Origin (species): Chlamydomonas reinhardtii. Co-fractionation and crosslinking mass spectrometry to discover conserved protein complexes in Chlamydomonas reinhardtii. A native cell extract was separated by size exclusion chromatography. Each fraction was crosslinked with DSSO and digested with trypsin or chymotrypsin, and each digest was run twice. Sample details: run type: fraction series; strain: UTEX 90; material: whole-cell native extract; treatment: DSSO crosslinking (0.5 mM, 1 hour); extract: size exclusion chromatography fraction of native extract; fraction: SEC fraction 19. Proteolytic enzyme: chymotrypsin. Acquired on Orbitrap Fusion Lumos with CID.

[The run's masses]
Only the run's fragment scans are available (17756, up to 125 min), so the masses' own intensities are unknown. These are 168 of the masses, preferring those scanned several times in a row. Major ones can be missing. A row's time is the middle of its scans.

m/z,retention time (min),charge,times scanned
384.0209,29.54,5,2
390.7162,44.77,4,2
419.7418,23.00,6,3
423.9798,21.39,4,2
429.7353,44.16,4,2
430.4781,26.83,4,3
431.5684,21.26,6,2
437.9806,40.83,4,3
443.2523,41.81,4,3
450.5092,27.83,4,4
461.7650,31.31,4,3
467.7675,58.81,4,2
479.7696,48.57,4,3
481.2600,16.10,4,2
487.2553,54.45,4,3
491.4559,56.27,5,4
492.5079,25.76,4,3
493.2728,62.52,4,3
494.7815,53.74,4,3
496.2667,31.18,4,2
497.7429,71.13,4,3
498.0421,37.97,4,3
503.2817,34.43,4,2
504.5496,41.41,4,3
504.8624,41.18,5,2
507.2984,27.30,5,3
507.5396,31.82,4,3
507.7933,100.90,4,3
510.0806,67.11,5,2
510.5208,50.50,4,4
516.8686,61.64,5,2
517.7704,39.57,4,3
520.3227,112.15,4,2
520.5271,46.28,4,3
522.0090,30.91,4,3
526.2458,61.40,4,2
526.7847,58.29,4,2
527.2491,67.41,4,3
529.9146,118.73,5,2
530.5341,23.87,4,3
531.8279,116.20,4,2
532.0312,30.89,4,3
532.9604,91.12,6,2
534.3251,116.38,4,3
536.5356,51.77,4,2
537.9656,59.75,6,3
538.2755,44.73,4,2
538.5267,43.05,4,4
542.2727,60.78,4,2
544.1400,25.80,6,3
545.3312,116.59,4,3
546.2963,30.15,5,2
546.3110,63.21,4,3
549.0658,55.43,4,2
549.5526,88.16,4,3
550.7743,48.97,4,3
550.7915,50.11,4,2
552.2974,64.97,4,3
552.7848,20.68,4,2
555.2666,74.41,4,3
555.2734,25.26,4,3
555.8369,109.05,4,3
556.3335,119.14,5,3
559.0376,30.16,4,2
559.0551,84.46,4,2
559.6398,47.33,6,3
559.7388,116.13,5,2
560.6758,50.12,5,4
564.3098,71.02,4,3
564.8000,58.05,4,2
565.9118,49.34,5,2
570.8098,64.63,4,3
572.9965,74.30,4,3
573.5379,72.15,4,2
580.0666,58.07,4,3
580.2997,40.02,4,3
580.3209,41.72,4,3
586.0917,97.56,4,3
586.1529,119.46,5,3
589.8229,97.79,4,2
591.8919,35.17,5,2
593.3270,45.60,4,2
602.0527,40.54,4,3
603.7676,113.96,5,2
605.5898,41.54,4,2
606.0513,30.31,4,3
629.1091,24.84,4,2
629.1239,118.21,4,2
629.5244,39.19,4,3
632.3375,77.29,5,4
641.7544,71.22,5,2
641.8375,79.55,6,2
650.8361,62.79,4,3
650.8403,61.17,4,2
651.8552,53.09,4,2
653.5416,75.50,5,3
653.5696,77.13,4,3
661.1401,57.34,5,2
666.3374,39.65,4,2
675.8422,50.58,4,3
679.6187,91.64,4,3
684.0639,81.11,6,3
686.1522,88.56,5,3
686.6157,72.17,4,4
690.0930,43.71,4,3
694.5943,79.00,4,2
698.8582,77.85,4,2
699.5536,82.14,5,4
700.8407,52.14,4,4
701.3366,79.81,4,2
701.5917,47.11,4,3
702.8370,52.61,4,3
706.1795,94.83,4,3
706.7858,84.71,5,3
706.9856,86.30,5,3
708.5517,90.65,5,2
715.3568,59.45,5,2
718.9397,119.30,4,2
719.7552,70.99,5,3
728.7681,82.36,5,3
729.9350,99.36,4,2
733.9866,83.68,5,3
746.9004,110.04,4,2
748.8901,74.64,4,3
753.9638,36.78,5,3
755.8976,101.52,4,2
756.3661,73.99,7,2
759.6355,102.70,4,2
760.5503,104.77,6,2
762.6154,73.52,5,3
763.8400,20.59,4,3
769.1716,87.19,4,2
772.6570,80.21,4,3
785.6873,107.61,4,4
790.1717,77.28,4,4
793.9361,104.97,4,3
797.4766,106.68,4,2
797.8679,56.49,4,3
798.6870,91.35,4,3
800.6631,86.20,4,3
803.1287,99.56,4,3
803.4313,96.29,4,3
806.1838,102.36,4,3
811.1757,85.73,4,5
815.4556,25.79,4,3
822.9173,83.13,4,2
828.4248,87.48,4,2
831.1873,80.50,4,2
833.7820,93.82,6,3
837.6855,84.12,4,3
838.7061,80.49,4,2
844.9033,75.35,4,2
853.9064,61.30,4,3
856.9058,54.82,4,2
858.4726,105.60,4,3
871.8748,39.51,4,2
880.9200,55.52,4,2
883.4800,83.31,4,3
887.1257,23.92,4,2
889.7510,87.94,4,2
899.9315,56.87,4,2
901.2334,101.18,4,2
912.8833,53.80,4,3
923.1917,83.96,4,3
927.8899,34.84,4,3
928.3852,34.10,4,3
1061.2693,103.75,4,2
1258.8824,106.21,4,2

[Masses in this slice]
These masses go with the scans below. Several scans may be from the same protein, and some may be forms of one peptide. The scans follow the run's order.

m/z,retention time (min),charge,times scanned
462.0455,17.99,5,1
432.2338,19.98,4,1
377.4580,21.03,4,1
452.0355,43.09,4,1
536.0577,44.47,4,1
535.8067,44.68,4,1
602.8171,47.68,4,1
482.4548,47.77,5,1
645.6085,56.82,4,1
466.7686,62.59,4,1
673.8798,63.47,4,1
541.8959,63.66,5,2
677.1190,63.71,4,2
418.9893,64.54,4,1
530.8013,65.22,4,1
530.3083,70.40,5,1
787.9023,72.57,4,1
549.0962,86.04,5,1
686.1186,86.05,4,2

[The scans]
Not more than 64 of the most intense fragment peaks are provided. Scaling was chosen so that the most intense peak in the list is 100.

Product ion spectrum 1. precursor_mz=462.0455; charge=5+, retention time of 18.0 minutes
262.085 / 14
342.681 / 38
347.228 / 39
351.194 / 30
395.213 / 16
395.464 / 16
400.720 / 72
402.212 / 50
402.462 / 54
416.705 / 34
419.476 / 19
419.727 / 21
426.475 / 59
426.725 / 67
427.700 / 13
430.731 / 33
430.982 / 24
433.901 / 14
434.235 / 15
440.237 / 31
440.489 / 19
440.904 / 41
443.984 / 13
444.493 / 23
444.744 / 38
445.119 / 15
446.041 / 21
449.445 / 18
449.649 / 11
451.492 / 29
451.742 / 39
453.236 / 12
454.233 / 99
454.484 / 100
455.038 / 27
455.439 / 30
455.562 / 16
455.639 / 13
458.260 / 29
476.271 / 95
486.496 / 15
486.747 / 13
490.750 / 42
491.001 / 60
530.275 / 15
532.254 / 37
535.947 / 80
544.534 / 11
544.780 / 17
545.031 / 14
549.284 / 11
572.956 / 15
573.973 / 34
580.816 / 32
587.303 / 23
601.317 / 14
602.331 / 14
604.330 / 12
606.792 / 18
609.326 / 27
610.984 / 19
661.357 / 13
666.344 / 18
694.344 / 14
Identified fragments: 347.23 = y3 +SKL; 476.27 = y4 +E; 604.33 = y5 +Q; 351.19 = y6(2+) +P; 532.25 = b4; 427.70 = b7(2+) +NHA; 535.95 = b13(3+); 610.98 = b15(3+) +PQ; 458.26 = y4-18; 587.30 = y5-17; 342.68 = y6-17(2+)
Best match: RM(+15.99)IDNHAPRKQELPQESKL
Estimated probability: 0.90

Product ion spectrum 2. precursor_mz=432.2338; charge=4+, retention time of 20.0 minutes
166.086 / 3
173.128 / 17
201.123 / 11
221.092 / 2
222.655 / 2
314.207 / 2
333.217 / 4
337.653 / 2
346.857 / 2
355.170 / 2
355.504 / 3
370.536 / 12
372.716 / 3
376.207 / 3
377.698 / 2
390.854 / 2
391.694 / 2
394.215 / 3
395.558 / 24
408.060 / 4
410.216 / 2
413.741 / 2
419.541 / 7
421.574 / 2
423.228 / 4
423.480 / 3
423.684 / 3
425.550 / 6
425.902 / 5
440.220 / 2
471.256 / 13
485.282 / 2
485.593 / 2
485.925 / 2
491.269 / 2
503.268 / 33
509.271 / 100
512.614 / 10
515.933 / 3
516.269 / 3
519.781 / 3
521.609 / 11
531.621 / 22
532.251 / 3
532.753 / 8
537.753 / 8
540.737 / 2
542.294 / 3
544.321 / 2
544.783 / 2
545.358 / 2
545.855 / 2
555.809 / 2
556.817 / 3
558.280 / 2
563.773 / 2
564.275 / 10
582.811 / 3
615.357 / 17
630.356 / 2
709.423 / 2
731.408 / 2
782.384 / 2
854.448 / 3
Identified fragments: 372.72 = y7(2+); 485.59 = y12(3+); 509.27 = y13(3+) +A; 542.29 = y14(3+) +V; 201.12 = b2 +TV; 173.13 = a2; 485.93 = y12(3+) 13C
Best match: TVAYERVYPPTSSKK
Estimated probability: 0.65

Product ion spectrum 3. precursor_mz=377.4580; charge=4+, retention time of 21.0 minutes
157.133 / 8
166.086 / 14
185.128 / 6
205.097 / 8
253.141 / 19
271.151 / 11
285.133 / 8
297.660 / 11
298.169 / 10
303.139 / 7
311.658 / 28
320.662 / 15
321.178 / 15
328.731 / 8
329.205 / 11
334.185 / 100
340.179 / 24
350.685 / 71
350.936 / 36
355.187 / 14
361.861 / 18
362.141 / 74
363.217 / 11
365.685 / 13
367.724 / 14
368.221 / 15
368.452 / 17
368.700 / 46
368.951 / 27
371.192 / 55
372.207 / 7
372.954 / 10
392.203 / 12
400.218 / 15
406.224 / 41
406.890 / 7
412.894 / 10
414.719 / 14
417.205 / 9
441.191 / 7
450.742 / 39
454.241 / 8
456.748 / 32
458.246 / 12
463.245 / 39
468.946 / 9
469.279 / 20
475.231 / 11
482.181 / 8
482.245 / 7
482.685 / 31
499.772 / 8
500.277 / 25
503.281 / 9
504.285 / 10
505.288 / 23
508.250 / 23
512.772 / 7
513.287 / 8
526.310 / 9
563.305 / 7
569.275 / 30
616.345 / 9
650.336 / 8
Identified fragments: 406.22 = y7(2+); 456.75 = y8(2+) +T; 513.29 = y9(2+) +L; 412.89 = y11(3+) +PN; 271.15 = b2 +RN; 482.25 = b4 +PN; 298.17 = b5(2+) +L; 504.29 = y9-18(2+); 253.14 = b2-18; 340.18 = b6-17(2+); 372.95 = p-18(4+)
Best match: RNPNLTAREVSLH
Estimated probability: 0.45

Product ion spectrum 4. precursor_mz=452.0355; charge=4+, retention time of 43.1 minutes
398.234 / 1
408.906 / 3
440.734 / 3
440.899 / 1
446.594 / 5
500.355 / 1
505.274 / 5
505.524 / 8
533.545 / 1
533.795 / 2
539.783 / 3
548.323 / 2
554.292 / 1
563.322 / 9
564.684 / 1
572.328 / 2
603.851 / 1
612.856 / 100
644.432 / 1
Identified fragments: 500.36 = y4; 564.68 = y15(3+); 548.32 = b10(2+); 398.23 = b11(3+) +P
Best match: LKRGNIGREAPLLRVL
Estimated probability: 0.90

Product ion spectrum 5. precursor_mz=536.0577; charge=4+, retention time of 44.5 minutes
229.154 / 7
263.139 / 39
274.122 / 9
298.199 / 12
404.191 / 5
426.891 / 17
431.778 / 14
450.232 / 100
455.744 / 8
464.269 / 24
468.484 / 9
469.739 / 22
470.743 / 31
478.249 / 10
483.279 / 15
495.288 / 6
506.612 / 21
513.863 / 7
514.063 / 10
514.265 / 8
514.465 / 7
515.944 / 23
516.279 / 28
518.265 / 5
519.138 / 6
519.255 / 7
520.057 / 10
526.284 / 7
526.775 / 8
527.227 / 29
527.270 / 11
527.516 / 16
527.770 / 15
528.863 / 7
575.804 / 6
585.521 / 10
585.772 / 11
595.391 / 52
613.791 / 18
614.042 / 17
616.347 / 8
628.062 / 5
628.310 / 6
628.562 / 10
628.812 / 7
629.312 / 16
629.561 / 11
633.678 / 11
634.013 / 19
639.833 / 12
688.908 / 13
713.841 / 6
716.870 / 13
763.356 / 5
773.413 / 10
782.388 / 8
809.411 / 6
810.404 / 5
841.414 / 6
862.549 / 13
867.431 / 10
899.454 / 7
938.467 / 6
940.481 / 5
Identified fragments: 229.15 = y2 +PL; 595.39 = y5 +PRL; 298.20 = y5(2+); 862.55 = y8 +PGI; 431.78 = y8(2+); 633.68 = y17(3+); 575.80 = b10(2+); 639.83 = b11(2+) +Q; 426.89 = b11(3+); 716.87 = b13(2+) +PG; 478.25 = b13(3+); 773.41 = b14(2+) +I; 515.94 = b14(3+); 450.23 = b8-17(2+); 516.28 = b14(3+) 13C; 634.01 = y17(3+) 13C
Best match: LKGDLNKM(+15.99)PHQPGIPRLPL isolated at M+1
Estimated probability: 0.85

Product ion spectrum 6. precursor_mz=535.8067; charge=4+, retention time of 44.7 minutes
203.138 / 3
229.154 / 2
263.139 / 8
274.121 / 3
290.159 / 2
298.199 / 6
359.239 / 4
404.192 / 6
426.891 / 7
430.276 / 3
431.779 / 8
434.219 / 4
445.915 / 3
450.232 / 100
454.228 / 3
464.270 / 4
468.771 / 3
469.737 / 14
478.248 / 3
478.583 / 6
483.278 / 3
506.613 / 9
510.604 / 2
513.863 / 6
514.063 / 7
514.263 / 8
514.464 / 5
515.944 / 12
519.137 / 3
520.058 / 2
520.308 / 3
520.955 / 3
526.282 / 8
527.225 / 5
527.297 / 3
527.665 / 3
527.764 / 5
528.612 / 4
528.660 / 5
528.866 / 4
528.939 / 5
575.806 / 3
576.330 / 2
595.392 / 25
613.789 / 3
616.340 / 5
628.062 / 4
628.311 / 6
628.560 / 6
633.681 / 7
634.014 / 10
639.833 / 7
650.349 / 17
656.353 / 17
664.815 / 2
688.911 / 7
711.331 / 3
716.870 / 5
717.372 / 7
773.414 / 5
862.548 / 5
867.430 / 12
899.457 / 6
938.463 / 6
Identified fragments: 229.15 = y2 +PL; 595.39 = y5 +PRL; 298.20 = y5(2+); 862.55 = y8 +PGI; 431.78 = y8(2+); 576.33 = y15(3+); 633.68 = y17(3+) +GD; 575.81 = b10(2+); 639.83 = b11(2+) +Q; 426.89 = b11(3+); 716.87 = b13(2+) +PG; 478.25 = b13(3+); 773.41 = b14(2+) +I; 515.94 = b14(3+); 899.46 = b8-17; 450.23 = b8-17(2+); 478.58 = b13(3+) 13C; 634.01 = y17(3+) 13C; 717.37 = b13(2+) 13C
Best match: LKGDLNKM(+15.99)PHQPGIPRLPL
Estimated probability: 0.90

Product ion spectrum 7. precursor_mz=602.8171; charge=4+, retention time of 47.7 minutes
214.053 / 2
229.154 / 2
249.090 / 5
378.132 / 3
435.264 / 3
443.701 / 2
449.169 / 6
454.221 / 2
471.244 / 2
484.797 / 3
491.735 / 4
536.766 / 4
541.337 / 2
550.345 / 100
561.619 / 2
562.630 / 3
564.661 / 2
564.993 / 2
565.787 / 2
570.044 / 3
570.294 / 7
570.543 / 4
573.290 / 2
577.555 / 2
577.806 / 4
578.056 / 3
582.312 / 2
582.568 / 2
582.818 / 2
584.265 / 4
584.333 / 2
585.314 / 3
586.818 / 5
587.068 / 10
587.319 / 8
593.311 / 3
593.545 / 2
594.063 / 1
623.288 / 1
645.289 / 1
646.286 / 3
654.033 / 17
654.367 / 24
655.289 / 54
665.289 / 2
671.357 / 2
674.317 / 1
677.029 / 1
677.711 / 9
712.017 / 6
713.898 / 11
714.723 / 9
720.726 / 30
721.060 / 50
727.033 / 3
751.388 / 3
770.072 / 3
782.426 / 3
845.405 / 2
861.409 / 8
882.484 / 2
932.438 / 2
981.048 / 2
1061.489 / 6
Identified fragments: 550.35 = y9(2+); 713.90 = y12(2+) +PDD; 782.43 = y13(2+) +H; 882.48 = y15(2+) +SL; 654.03 = y17(3+) +PV; 677.71 = y18(3+) +A; 720.73 = y19(3+) +E; 577.56 = y20(4+) +M(+15.99); 249.09 = b2 +TM(+15.99); 378.13 = b3 +E; 449.17 = b4 +A; 645.29 = b6 +PV; 845.41 = b8 +SL; 491.74 = b9(2+) +H; 655.29 = b12(2+) +PDD; 484.80 = y8-18(2+); 541.34 = y9-18(2+); 646.29 = b12-18(2+); 586.82 = p-64(4+); 577.81 = y20(4+) 13C; 578.06 = y20(4+) 13C2; 587.07 = p-64(4+) 13C; 587.32 = p-64(4+) 13C2; 654.37 = y17(3+) 13C; 721.06 = y19(3+) 13C
Best match: TM(+15.99)EAPVSLHPDDIRDEKVKVL
Estimated probability: 0.90

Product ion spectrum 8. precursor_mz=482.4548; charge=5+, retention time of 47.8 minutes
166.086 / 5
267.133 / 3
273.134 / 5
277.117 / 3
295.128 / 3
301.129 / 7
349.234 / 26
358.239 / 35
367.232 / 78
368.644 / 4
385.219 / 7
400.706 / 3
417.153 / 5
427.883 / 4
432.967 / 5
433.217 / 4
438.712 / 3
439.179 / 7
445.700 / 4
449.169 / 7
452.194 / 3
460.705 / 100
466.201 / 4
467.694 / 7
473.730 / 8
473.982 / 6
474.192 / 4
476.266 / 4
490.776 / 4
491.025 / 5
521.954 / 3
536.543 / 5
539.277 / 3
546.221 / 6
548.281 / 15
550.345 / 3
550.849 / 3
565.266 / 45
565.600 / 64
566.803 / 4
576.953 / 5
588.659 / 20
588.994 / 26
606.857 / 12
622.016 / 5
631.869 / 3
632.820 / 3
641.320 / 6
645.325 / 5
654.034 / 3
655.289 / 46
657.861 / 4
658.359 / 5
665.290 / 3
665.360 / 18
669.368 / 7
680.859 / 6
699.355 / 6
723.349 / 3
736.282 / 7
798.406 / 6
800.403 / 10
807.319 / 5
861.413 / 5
Same neutral mass as scan 7, at another charge and at about the same time. Shared peaks include that scan's b4, b12(2+), y9(2+) and y17(3+).
Identified fragments: 358.24 = y6(2+); 550.35 = y9(2+) +IRD; 367.23 = y9(3+); 476.27 = y12(3+) +PDD; 521.95 = y13(3+) +H; 588.66 = y15(3+) +SL; 654.03 = y17(3+) +PV; 449.17 = b4; 546.22 = b5 +P; 655.29 = b12(2+); 565.27 = b15(3+) +IRD; 349.23 = y6-18(2+); 385.22 = internal DIR; 550.85 = y9(2+) 13C; 565.60 = b15(3+) 13C; 588.99 = y15(3+) 13C
Best match: TM(+15.99)EAPVSLHPDDIRDEKVKVL
Estimated probability: 0.90

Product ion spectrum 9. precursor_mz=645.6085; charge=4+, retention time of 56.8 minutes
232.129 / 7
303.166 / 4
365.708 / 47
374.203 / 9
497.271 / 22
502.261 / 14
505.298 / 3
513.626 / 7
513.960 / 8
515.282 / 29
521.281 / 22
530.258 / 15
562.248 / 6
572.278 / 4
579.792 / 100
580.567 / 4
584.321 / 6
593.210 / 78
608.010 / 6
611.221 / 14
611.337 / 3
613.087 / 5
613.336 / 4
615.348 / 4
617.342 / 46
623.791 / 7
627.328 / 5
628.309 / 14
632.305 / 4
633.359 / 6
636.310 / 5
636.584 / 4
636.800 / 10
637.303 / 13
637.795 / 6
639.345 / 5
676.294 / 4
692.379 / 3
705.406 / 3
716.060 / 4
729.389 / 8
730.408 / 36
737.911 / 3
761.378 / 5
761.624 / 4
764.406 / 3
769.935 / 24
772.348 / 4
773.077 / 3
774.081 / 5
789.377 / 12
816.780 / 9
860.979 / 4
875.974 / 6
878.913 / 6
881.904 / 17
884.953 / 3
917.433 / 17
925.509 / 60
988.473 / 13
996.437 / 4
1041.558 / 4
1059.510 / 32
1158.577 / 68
Identified fragments: 505.30 = y5; 633.36 = y7 +GA; 730.41 = y8 +P; 365.71 = y8(2+); 1041.56 = y11 +PDV; 521.28 = y11(2+); 769.94 = b14(2+); 513.63 = b14(3+); 875.97 = b16(2+) +PD; 584.32 = b16(3+); 925.51 = b17(2+) +V; 617.34 = b17(3+); 692.38 = b20(3+) +PGA; 716.06 = b21(3+) +A; 774.08 = b23(3+) +SS; 816.78 = b24(3+) +K; 615.35 = y7-18; 303.17 = internal SSK; 374.20 = internal ASSK; 513.96 = b14(3+) 13C
Best match: IDIRAIREKEASGVPDVPGAASSKL
Estimated probability: 0.90

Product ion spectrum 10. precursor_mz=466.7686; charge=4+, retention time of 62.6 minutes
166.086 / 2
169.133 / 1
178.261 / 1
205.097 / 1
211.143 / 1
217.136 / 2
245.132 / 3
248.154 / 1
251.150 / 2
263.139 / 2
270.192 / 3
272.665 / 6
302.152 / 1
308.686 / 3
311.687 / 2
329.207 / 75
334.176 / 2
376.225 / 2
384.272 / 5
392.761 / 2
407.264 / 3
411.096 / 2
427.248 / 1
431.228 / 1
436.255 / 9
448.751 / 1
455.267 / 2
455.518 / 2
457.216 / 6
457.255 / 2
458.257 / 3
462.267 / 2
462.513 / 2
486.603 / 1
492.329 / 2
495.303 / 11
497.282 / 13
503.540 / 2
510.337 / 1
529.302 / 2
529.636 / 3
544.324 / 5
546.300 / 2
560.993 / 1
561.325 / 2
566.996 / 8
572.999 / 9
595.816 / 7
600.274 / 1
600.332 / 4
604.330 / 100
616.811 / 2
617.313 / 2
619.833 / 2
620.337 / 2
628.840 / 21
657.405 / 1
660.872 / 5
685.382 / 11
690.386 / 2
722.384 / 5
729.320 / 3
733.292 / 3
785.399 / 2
Identified fragments: 166.09 = y1 +F; 407.26 = y3 +KL; 544.32 = y4 +H; 272.67 = y4(2+); 657.41 = y5 +L; 329.21 = y5(2+); 436.26 = y7(2+) +VD; 600.33 = y10(2+) +GRD; 628.84 = y11(2+) +G; 685.38 = y12(2+) +L; 457.26 = y12(3+); 270.19 = b2 +RL; 495.30 = b4 +PQ; 248.15 = b4(2+); 497.28 = b9(2+); 604.33 = b11(2+) +VD; 660.87 = b12(2+) +L; 486.60 = b13(3+) +H; 529.30 = b14(3+) +K; 567.00 = b15(3+) +L; 427.25 = y7-18(2+); 619.83 = y11-18(2+); 595.82 = b11-17(2+); 462.27 = p-18(4+); 462.51 = p-17(4+); 211.14 = internal LP; 251.15 = internal LH; 492.33 = internal LHKL; 529.64 = b14(3+) 13C; 620.34 = y11-18(2+) 13C
Best match: RLPQLGGRDVDLHKLF
Estimated probability: 0.99

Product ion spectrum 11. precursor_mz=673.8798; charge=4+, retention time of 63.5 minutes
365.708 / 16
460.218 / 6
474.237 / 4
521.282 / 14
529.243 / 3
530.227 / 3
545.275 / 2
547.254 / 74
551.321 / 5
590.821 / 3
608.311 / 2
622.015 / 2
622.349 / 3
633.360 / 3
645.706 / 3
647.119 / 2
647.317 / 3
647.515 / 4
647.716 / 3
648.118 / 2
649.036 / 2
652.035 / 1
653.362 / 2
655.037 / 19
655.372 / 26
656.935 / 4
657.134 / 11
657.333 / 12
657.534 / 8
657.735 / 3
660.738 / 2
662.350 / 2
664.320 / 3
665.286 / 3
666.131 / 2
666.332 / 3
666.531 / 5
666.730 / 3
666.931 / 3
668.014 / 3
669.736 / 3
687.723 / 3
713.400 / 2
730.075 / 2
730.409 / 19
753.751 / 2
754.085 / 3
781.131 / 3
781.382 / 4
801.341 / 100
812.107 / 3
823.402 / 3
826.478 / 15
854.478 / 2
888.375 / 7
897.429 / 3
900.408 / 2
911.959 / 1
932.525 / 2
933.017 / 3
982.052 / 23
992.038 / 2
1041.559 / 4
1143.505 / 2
Against scan 9, this peptide measures about 113.09 Da heavier. Recurring here: that scan's y7, y8, y8(2+), y11 and y11(2+). Moved by the same mass, divided by the ion's charge: that scan's b14(2+) to 826.48 (b15(2+) here), b14(3+) to 551.32 (b15(3+) here), b16(2+) to 932.53 (b17(2+) here), b16(3+) to 622.02 (b17(3+) here), b17(2+) to 982.05 (b18(2+) here).
Identified fragments: 633.36 = y7; 730.41 = y8 +P; 365.71 = y8(2+); 1041.56 = y11 +PDV; 521.28 = y11(2+); 826.48 = b15(2+); 551.32 = b15(3+); 932.53 = b17(2+) +PD; 622.02 = b17(3+); 982.05 = b18(2+) +V; 655.04 = b18(3+); 730.08 = b21(3+) +PGA; 753.75 = b22(3+) +A; 854.48 = b25(3+) +SSK; 622.35 = b17(3+) 13C; 655.37 = b18(3+) 13C; 754.09 = b22(3+) 13C
Best match: LIDIRAIREKEASGVPDVPGAASSKL
Estimated probability: 0.90

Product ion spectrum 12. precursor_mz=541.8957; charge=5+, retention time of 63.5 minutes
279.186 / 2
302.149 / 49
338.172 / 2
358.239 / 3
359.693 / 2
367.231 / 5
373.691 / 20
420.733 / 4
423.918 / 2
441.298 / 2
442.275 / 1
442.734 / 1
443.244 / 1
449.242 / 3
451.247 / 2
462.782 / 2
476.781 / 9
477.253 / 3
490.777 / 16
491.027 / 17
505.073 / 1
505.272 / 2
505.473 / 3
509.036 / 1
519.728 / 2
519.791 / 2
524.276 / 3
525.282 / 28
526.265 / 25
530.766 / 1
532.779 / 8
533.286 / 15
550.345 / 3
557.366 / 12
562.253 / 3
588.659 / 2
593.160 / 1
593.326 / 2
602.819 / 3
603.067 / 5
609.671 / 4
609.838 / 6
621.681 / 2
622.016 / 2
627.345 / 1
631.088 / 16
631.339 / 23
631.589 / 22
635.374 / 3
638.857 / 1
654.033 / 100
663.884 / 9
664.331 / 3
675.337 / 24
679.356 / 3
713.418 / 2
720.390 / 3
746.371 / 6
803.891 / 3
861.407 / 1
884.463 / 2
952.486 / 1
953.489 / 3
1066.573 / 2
Against scan 7, the neutral mass is about 297.20 Da heavier. The peaks in common include that scan's y9(2+) and y17(3+). Shifted by that mass, divided by the ion's charge: that scan's b3 to 675.34 (b6 here), b4 to 746.37 (b7 here), b12(2+) to 803.89 (b15(2+) here).
Identified fragments: 358.24 = y6(2+); 550.35 = y9(2+) +IRD; 367.23 = y9(3+); 588.66 = y15(3+); 621.68 = y16(3+) +V; 654.03 = y17(3+) +P; 505.07 = y22(5+); 675.34 = b6; 746.37 = b7 +A; 803.89 = b15(2+); 664.33 = b18(3+) +IRD; 631.34 = b12-18(2+); 505.27 = y22(5+) 13C; 505.47 = y22(5+) 13C2; 622.02 = y16(3+) 13C
Best match: ALLTM(+15.99)EAPVSLHPDDIRDEKVKVL
Estimated probability: 0.90

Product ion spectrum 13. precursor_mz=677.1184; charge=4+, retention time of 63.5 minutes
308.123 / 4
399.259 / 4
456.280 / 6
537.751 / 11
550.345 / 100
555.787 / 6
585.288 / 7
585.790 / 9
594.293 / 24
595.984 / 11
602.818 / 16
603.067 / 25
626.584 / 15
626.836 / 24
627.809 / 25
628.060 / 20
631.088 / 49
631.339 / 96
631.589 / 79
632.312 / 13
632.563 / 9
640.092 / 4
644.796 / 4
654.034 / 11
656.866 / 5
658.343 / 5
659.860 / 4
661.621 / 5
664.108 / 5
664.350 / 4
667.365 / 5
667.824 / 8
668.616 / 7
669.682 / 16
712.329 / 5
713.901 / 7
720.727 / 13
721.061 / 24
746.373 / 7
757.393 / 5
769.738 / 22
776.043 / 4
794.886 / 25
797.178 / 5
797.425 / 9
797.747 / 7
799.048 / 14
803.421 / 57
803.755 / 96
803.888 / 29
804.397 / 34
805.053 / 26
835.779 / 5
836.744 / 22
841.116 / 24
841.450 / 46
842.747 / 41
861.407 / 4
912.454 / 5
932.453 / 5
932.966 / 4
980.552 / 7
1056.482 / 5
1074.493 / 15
The same neutral mass as scan 12, at another charge and at about the same time. Recurring here: scan 12's b7, b15(2+), y9(2+) and y17(3+).
Identified fragments: 550.35 = y9(2+); 713.90 = y12(2+) +PDD; 980.55 = y17(2+); 654.03 = y17(3+); 720.73 = y19(3+) +EA; 769.74 = y20(3+) +M(+15.99); 803.42 = y21(3+) +T; 602.82 = y21(4+); 841.12 = y22(3+) +L; 631.09 = y22(4+); 399.26 = b4; 746.37 = b7 +M(+15.99)EA; 803.89 = b15(2+); 631.34 = b12-18(2+); 794.89 = b15-18(2+); 712.33 = internal PDDIRD; 603.07 = y21(4+) 13C; 721.06 = y19(3+) 13C; 803.76 = y21(3+) 13C; 841.45 = y22(3+) 13C
Best match: ALLTM(+15.99)EAPVSLHPDDIRDEKVKVL
Estimated probability: 0.90

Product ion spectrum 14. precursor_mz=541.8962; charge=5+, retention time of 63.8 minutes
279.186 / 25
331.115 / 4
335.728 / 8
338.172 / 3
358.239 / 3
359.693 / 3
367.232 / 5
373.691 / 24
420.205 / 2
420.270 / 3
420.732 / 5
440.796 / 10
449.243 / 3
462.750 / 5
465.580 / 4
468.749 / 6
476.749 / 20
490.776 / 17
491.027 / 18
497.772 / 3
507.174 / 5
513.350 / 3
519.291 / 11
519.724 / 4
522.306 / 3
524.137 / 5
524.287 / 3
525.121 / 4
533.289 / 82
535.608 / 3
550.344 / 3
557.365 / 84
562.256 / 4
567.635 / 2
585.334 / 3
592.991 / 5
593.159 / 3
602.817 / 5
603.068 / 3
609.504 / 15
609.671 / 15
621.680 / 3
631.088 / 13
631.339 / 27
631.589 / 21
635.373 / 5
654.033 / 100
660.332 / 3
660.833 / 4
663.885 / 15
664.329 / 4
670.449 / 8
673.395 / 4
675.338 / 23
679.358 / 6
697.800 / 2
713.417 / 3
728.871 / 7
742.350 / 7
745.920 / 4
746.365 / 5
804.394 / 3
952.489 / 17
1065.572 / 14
The same precursor as scan 12 and at about the same time. Recurring here: scan 12's b6, b18(3+), y6(2+), y9(2+), y9(3+), y16(3+) and y17(3+).
Identified fragments: 358.24 = y6(2+); 550.34 = y9(2+) +IRD; 367.23 = y9(3+); 621.68 = y16(3+); 654.03 = y17(3+) +P; 675.34 = b6; 664.33 = b18(3+); 631.34 = b12-18(2+)
Best match: ALLTM(+15.99)EAPVSLHPDDIRDEKVKVL
Estimated probability: 0.60

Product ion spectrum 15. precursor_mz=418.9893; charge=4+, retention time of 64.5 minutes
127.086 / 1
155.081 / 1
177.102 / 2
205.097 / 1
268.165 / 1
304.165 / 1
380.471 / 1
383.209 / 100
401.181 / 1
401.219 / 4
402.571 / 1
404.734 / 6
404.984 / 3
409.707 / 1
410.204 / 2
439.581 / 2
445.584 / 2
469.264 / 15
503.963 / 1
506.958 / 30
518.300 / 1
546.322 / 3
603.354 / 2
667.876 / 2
Identified fragments: 404.73 = y7(2+); 518.30 = y9(2+) +AR; 603.35 = y11(2+) +AV; 402.57 = y11(3+); 667.88 = y12(2+) +E; 445.58 = y12(3+); 469.26 = y13(3+) +A; 506.96 = y14(3+) +L; 380.47 = y14(4+); 155.08 = b2 +GP; 268.17 = b3 +L; 127.09 = a2
Best match: GPLAEAVARELAKKGY
Estimated probability: 0.90

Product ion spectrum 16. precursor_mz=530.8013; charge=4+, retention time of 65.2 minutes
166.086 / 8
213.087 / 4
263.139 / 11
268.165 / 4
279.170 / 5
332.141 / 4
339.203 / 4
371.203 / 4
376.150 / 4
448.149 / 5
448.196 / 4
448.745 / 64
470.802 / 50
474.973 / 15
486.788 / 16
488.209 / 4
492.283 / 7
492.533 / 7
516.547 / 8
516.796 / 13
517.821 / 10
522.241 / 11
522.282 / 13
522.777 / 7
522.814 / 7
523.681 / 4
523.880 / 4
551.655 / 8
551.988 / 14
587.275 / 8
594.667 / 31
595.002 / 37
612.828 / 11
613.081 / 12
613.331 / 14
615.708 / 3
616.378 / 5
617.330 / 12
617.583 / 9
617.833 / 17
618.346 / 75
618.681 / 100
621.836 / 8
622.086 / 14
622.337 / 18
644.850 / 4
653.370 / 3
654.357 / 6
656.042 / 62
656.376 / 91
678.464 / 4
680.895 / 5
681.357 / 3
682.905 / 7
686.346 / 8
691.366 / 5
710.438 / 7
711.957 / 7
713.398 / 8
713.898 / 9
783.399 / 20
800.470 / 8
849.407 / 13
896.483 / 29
Compared with scan 15, this peptide measures about 447.25 Da heavier. Shared peaks include scan 15's b3. Shifted by that mass, divided by the ion's charge: that scan's y11(3+) to 551.66 (y15(3+) here), y12(3+) to 594.67 (y16(3+) here), y13(3+) to 618.35 (y17(3+) here), y14(3+) to 656.04 (y18(3+) here), y14(4+) to 492.28 (y18(4+) here).
Identified fragments: 686.35 = y6; 551.66 = y15(3+); 594.67 = y16(3+) +E; 618.35 = y17(3+) +A; 656.04 = y18(3+) +L; 492.28 = y18(4+); 516.55 = y19(4+) +P; 268.17 = b3 +GPL; 339.20 = b4 +A; 263.14 = y2-18; 492.53 = y18(4+) 13C; 516.80 = y19(4+) 13C; 551.99 = y15(3+) 13C; 595.00 = y16(3+) 13C; 618.68 = y17(3+) 13C; 656.38 = y18(3+) 13C
Best match: GPLAEAVARELAKKGYGKVY
Estimated probability: 0.90

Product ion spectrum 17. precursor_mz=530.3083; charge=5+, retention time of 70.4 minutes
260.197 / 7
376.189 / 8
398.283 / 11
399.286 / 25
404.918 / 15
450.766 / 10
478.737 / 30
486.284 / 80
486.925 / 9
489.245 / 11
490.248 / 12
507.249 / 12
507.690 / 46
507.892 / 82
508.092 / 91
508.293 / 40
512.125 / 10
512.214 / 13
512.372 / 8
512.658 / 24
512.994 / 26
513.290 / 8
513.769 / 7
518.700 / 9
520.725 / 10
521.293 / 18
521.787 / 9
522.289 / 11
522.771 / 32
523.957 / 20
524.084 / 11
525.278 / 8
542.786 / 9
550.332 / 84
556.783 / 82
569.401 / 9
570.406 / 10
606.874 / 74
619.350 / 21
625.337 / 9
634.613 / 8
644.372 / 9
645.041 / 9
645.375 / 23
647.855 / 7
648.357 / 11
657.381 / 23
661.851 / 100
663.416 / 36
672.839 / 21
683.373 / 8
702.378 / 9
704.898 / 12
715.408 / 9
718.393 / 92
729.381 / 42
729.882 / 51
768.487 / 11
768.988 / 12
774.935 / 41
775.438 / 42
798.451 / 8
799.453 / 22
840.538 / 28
Identified fragments: 644.37 = y5; 715.41 = y6 +A; 450.77 = y8(2+) +GK; 486.28 = y9(2+) +A; 550.33 = y10(2+) +K; 606.87 = y11(2+) +I; 404.92 = y11(3+); 663.42 = y12(2+) +I; 768.49 = y14(2+) +PI; 512.66 = y14(3+); 478.74 = b7(2+); 507.25 = b8(2+) +G; 556.78 = b9(2+) +V; 661.85 = b11(2+) +PI; 718.39 = b12(2+) +I; 774.94 = b13(2+) +I; 645.04 = b17(3+); 512.99 = y14(3+) 13C; 768.99 = y14(2+) 13C; 775.44 = b13(2+) 13C
Best match: VRNERWDGVPIIIKAGKALNERL
Estimated probability: 0.90

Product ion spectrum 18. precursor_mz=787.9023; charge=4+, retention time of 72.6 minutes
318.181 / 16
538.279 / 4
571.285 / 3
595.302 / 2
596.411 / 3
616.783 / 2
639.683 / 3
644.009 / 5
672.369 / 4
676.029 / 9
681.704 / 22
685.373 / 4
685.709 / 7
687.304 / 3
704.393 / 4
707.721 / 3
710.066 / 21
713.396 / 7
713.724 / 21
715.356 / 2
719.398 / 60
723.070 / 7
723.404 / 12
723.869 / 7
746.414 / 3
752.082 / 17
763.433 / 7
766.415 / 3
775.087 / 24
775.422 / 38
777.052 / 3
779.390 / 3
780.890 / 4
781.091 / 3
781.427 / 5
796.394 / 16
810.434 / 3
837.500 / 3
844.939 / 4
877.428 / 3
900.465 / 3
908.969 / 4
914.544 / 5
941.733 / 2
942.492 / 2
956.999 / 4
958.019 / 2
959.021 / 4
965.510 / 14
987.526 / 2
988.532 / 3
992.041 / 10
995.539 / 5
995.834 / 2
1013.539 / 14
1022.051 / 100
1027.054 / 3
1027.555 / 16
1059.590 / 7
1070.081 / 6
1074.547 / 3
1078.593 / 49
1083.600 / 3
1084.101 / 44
Identified fragments: no assignments
Best match: no reliable match

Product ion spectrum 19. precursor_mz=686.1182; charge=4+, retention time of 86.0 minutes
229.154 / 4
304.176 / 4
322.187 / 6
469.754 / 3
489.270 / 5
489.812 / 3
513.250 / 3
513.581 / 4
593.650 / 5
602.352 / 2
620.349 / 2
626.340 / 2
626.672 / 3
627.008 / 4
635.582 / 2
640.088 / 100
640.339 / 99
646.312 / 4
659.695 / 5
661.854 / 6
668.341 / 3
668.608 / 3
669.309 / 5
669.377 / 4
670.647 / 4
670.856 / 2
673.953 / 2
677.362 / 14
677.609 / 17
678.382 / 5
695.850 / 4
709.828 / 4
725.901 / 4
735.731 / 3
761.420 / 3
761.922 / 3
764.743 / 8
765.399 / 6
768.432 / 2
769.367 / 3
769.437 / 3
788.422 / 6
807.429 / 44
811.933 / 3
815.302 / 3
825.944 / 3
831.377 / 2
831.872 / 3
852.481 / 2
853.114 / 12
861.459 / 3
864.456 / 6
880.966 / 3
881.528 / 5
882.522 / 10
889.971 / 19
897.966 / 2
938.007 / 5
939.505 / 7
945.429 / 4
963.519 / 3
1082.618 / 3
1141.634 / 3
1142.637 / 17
Identified fragments: 469.75 = y7(2+); 626.34 = y10(2+) +IAE; 661.85 = y11(2+) +A; 725.90 = y12(2+) +K; 761.42 = y13(2+) +A; 825.94 = y14(2+) +E; 861.46 = y15(2+) +A; 889.97 = y16(2+) +G; 593.65 = y16(3+); 939.51 = y17(2+) +V; 626.67 = y17(3+); 659.70 = y18(3+) +V; 735.73 = y20(3+) +ID; 764.74 = y21(3+) +S; 788.42 = y22(3+) +A; 807.43 = y23(3+) +G; 853.11 = y24(3+) +H; 640.09 = y24(4+); 322.19 = b3 +AIH; 864.46 = b9; 963.52 = b10 +V; 880.97 = y16-18(2+); 304.18 = b3-18; 627.01 = y17(3+) 13C; 640.34 = y24(4+) 13C; 761.92 = y13(2+) 13C
Best match: AIHGASIDVVGAEAKAIAETLRTREY
Estimated probability: 0.99

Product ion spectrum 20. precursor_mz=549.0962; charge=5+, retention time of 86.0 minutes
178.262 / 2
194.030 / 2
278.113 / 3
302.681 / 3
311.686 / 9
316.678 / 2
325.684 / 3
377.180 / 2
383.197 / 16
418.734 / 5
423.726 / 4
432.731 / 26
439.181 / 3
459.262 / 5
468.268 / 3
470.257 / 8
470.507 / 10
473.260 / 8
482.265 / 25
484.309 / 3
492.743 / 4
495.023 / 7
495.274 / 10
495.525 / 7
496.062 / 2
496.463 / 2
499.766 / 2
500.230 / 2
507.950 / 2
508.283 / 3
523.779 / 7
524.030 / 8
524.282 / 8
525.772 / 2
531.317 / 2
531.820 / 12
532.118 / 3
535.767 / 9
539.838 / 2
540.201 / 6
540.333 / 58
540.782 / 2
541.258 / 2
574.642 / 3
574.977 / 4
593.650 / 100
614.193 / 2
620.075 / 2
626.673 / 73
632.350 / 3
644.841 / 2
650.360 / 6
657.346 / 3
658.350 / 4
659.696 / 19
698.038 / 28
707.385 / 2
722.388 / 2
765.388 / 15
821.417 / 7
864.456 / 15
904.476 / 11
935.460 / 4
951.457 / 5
The same neutral mass as scan 19, in a different charge state and at about the same time. The peaks in common include that scan's b9, y16(3+), y17(3+) and y18(3+).
Identified fragments: 507.95 = y13(3+); 574.64 = y15(3+) +AE; 593.65 = y16(3+) +G; 626.67 = y17(3+) +V; 659.70 = y18(3+) +V; 698.04 = y19(3+) +D; 650.36 = b7; 325.68 = b7(2+); 765.39 = b8 +D; 383.20 = b8(2+); 864.46 = b9 +V; 432.73 = b9(2+); 482.27 = b10(2+) +V; 632.35 = b7-18; 316.68 = b7-18(2+); 423.73 = b9-18(2+); 473.26 = b10-18(2+); 508.28 = y13(3+) 13C; 574.98 = y15(3+) 13C
Best match: AIHGASIDVVGAEAKAIAETLRTREY
Estimated probability: 0.60

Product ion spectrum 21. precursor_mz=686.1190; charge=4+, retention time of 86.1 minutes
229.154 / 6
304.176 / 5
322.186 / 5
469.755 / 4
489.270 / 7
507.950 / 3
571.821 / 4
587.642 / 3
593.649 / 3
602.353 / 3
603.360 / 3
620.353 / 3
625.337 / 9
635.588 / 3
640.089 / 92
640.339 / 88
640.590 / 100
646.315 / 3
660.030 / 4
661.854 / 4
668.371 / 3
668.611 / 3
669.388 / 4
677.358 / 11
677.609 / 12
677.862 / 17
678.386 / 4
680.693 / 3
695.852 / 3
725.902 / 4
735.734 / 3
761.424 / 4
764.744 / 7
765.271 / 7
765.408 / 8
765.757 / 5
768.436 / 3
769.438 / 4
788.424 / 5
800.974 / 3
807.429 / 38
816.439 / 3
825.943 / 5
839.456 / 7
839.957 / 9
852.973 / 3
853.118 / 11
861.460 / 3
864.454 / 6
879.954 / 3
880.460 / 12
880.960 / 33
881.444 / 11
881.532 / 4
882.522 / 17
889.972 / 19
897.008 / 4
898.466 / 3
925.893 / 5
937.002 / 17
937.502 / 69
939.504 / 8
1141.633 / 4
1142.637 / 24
Same precursor as scan 19 and at about the same time. Recurring here: that scan's y16(3+), y17(2+), y20(3+), y21(3+), y22(3+), y23(3+), y24(3+) and y24(4+).
Identified fragments: 469.76 = y7(2+); 661.85 = y11(2+); 725.90 = y12(2+) +K; 761.42 = y13(2+) +A; 507.95 = y13(3+); 825.94 = y14(2+) +E; 861.46 = y15(2+) +A; 889.97 = y16(2+) +G; 593.65 = y16(3+); 939.50 = y17(2+) +V; 735.73 = y20(3+) +IDV; 764.74 = y21(3+) +S; 788.42 = y22(3+) +A; 807.43 = y23(3+) +G; 853.12 = y24(3+) +H; 640.09 = y24(4+); 322.19 = b3 +AIH; 864.45 = b9; 880.96 = y16-18(2+); 304.18 = b3-18; 640.34 = y24(4+) 13C; 640.59 = y24(4+) 13C2
Best match: AIHGASIDVVGAEAKAIAETLRTREY
Estimated probability: 0.99

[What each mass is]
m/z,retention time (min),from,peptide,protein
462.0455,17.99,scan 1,RM(+15.99)IDNHAPRKQELPQESKL,ARID domain-containing protein (A0A2K3D2T6)
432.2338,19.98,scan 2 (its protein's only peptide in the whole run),TVAYERVYPPTSSKK (uncertain),"Uncharacterized protein (A8IRD3), if the peptide is right (rests on one peptide)"
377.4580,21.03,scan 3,RNPNLTAREVSLH (only a guess),"ARID domain-containing protein (A0A2K3D2T6), if the peptide is right"
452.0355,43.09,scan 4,LKRGNIGREAPLLRVL,ARID domain-containing protein (A0A2K3D2T6)
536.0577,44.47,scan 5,LKGDLNKM(+15.99)PHQPGIPRLPL isolated at M+1,ARID domain-containing protein (A0A2K3D2T6)
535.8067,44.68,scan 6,LKGDLNKM(+15.99)PHQPGIPRLPL,ARID domain-containing protein (A0A2K3D2T6)
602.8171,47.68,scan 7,TM(+15.99)EAPVSLHPDDIRDEKVKVL,glucose-6-phosphate dehydrogenase (NADP(+)) (A0A2K3CQK6)
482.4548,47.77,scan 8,TM(+15.99)EAPVSLHPDDIRDEKVKVL,glucose-6-phosphate dehydrogenase (NADP(+)) (A0A2K3CQK6)
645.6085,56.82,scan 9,IDIRAIREKEASGVPDVPGAASSKL,CaS
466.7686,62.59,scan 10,RLPQLGGRDVDLHKLF,ARID domain-containing protein (A0A2K3D2T6)
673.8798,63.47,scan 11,LIDIRAIREKEASGVPDVPGAASSKL,CaS
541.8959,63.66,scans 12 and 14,ALLTM(+15.99)EAPVSLHPDDIRDEKVKVL,glucose-6-phosphate dehydrogenase (NADP(+)) (A0A2K3CQK6)
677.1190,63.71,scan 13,ALLTM(+15.99)EAPVSLHPDDIRDEKVKVL,glucose-6-phosphate dehydrogenase (NADP(+)) (A0A2K3CQK6)
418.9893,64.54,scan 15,GPLAEAVARELAKKGY,CaS
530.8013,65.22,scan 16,GPLAEAVARELAKKGYGKVY,CaS
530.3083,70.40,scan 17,VRNERWDGVPIIIKAGKALNERL,glucose-6-phosphate dehydrogenase (NADP(+)) (A0A2K3CQK6)
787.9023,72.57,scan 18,unknown,-
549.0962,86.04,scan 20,AIHGASIDVVGAEAKAIAETLRTREY (uncertain),"ARID domain-containing protein (A0A2K3D2T6), if the peptide is right"
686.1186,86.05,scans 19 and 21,AIHGASIDVVGAEAKAIAETLRTREY,ARID domain-containing protein (A0A2K3D2T6)

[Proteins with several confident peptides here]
- Scans 1, 4, 5, 6, 10, 19 and 21: 5 peptides of ARID domain-containing protein (CHLRE_12g508050v5, A0A2K3D2T6). These scans cover residues 500-518, 535-560, 708-723, 776-794 and 1495-1510 of its 1663 residues. Scans 3 and 20 may belong here too.
- Scans 7, 8, 12, 13 and 17: 3 peptides of glucose-6-phosphate dehydrogenase (NADP(+)) (CHLRE_17g725550v5, A0A2K3CQK6). These scans cover residues 221-244 and 291-313 of its 499 residues. Scan 14 may belong here too.
- Scans 9, 11, 15 and 16: 4 peptides of Calcium sensing receptor (CaS, Q75T33). These scans cover residues 233-258 and 309-328 of its 378 residues.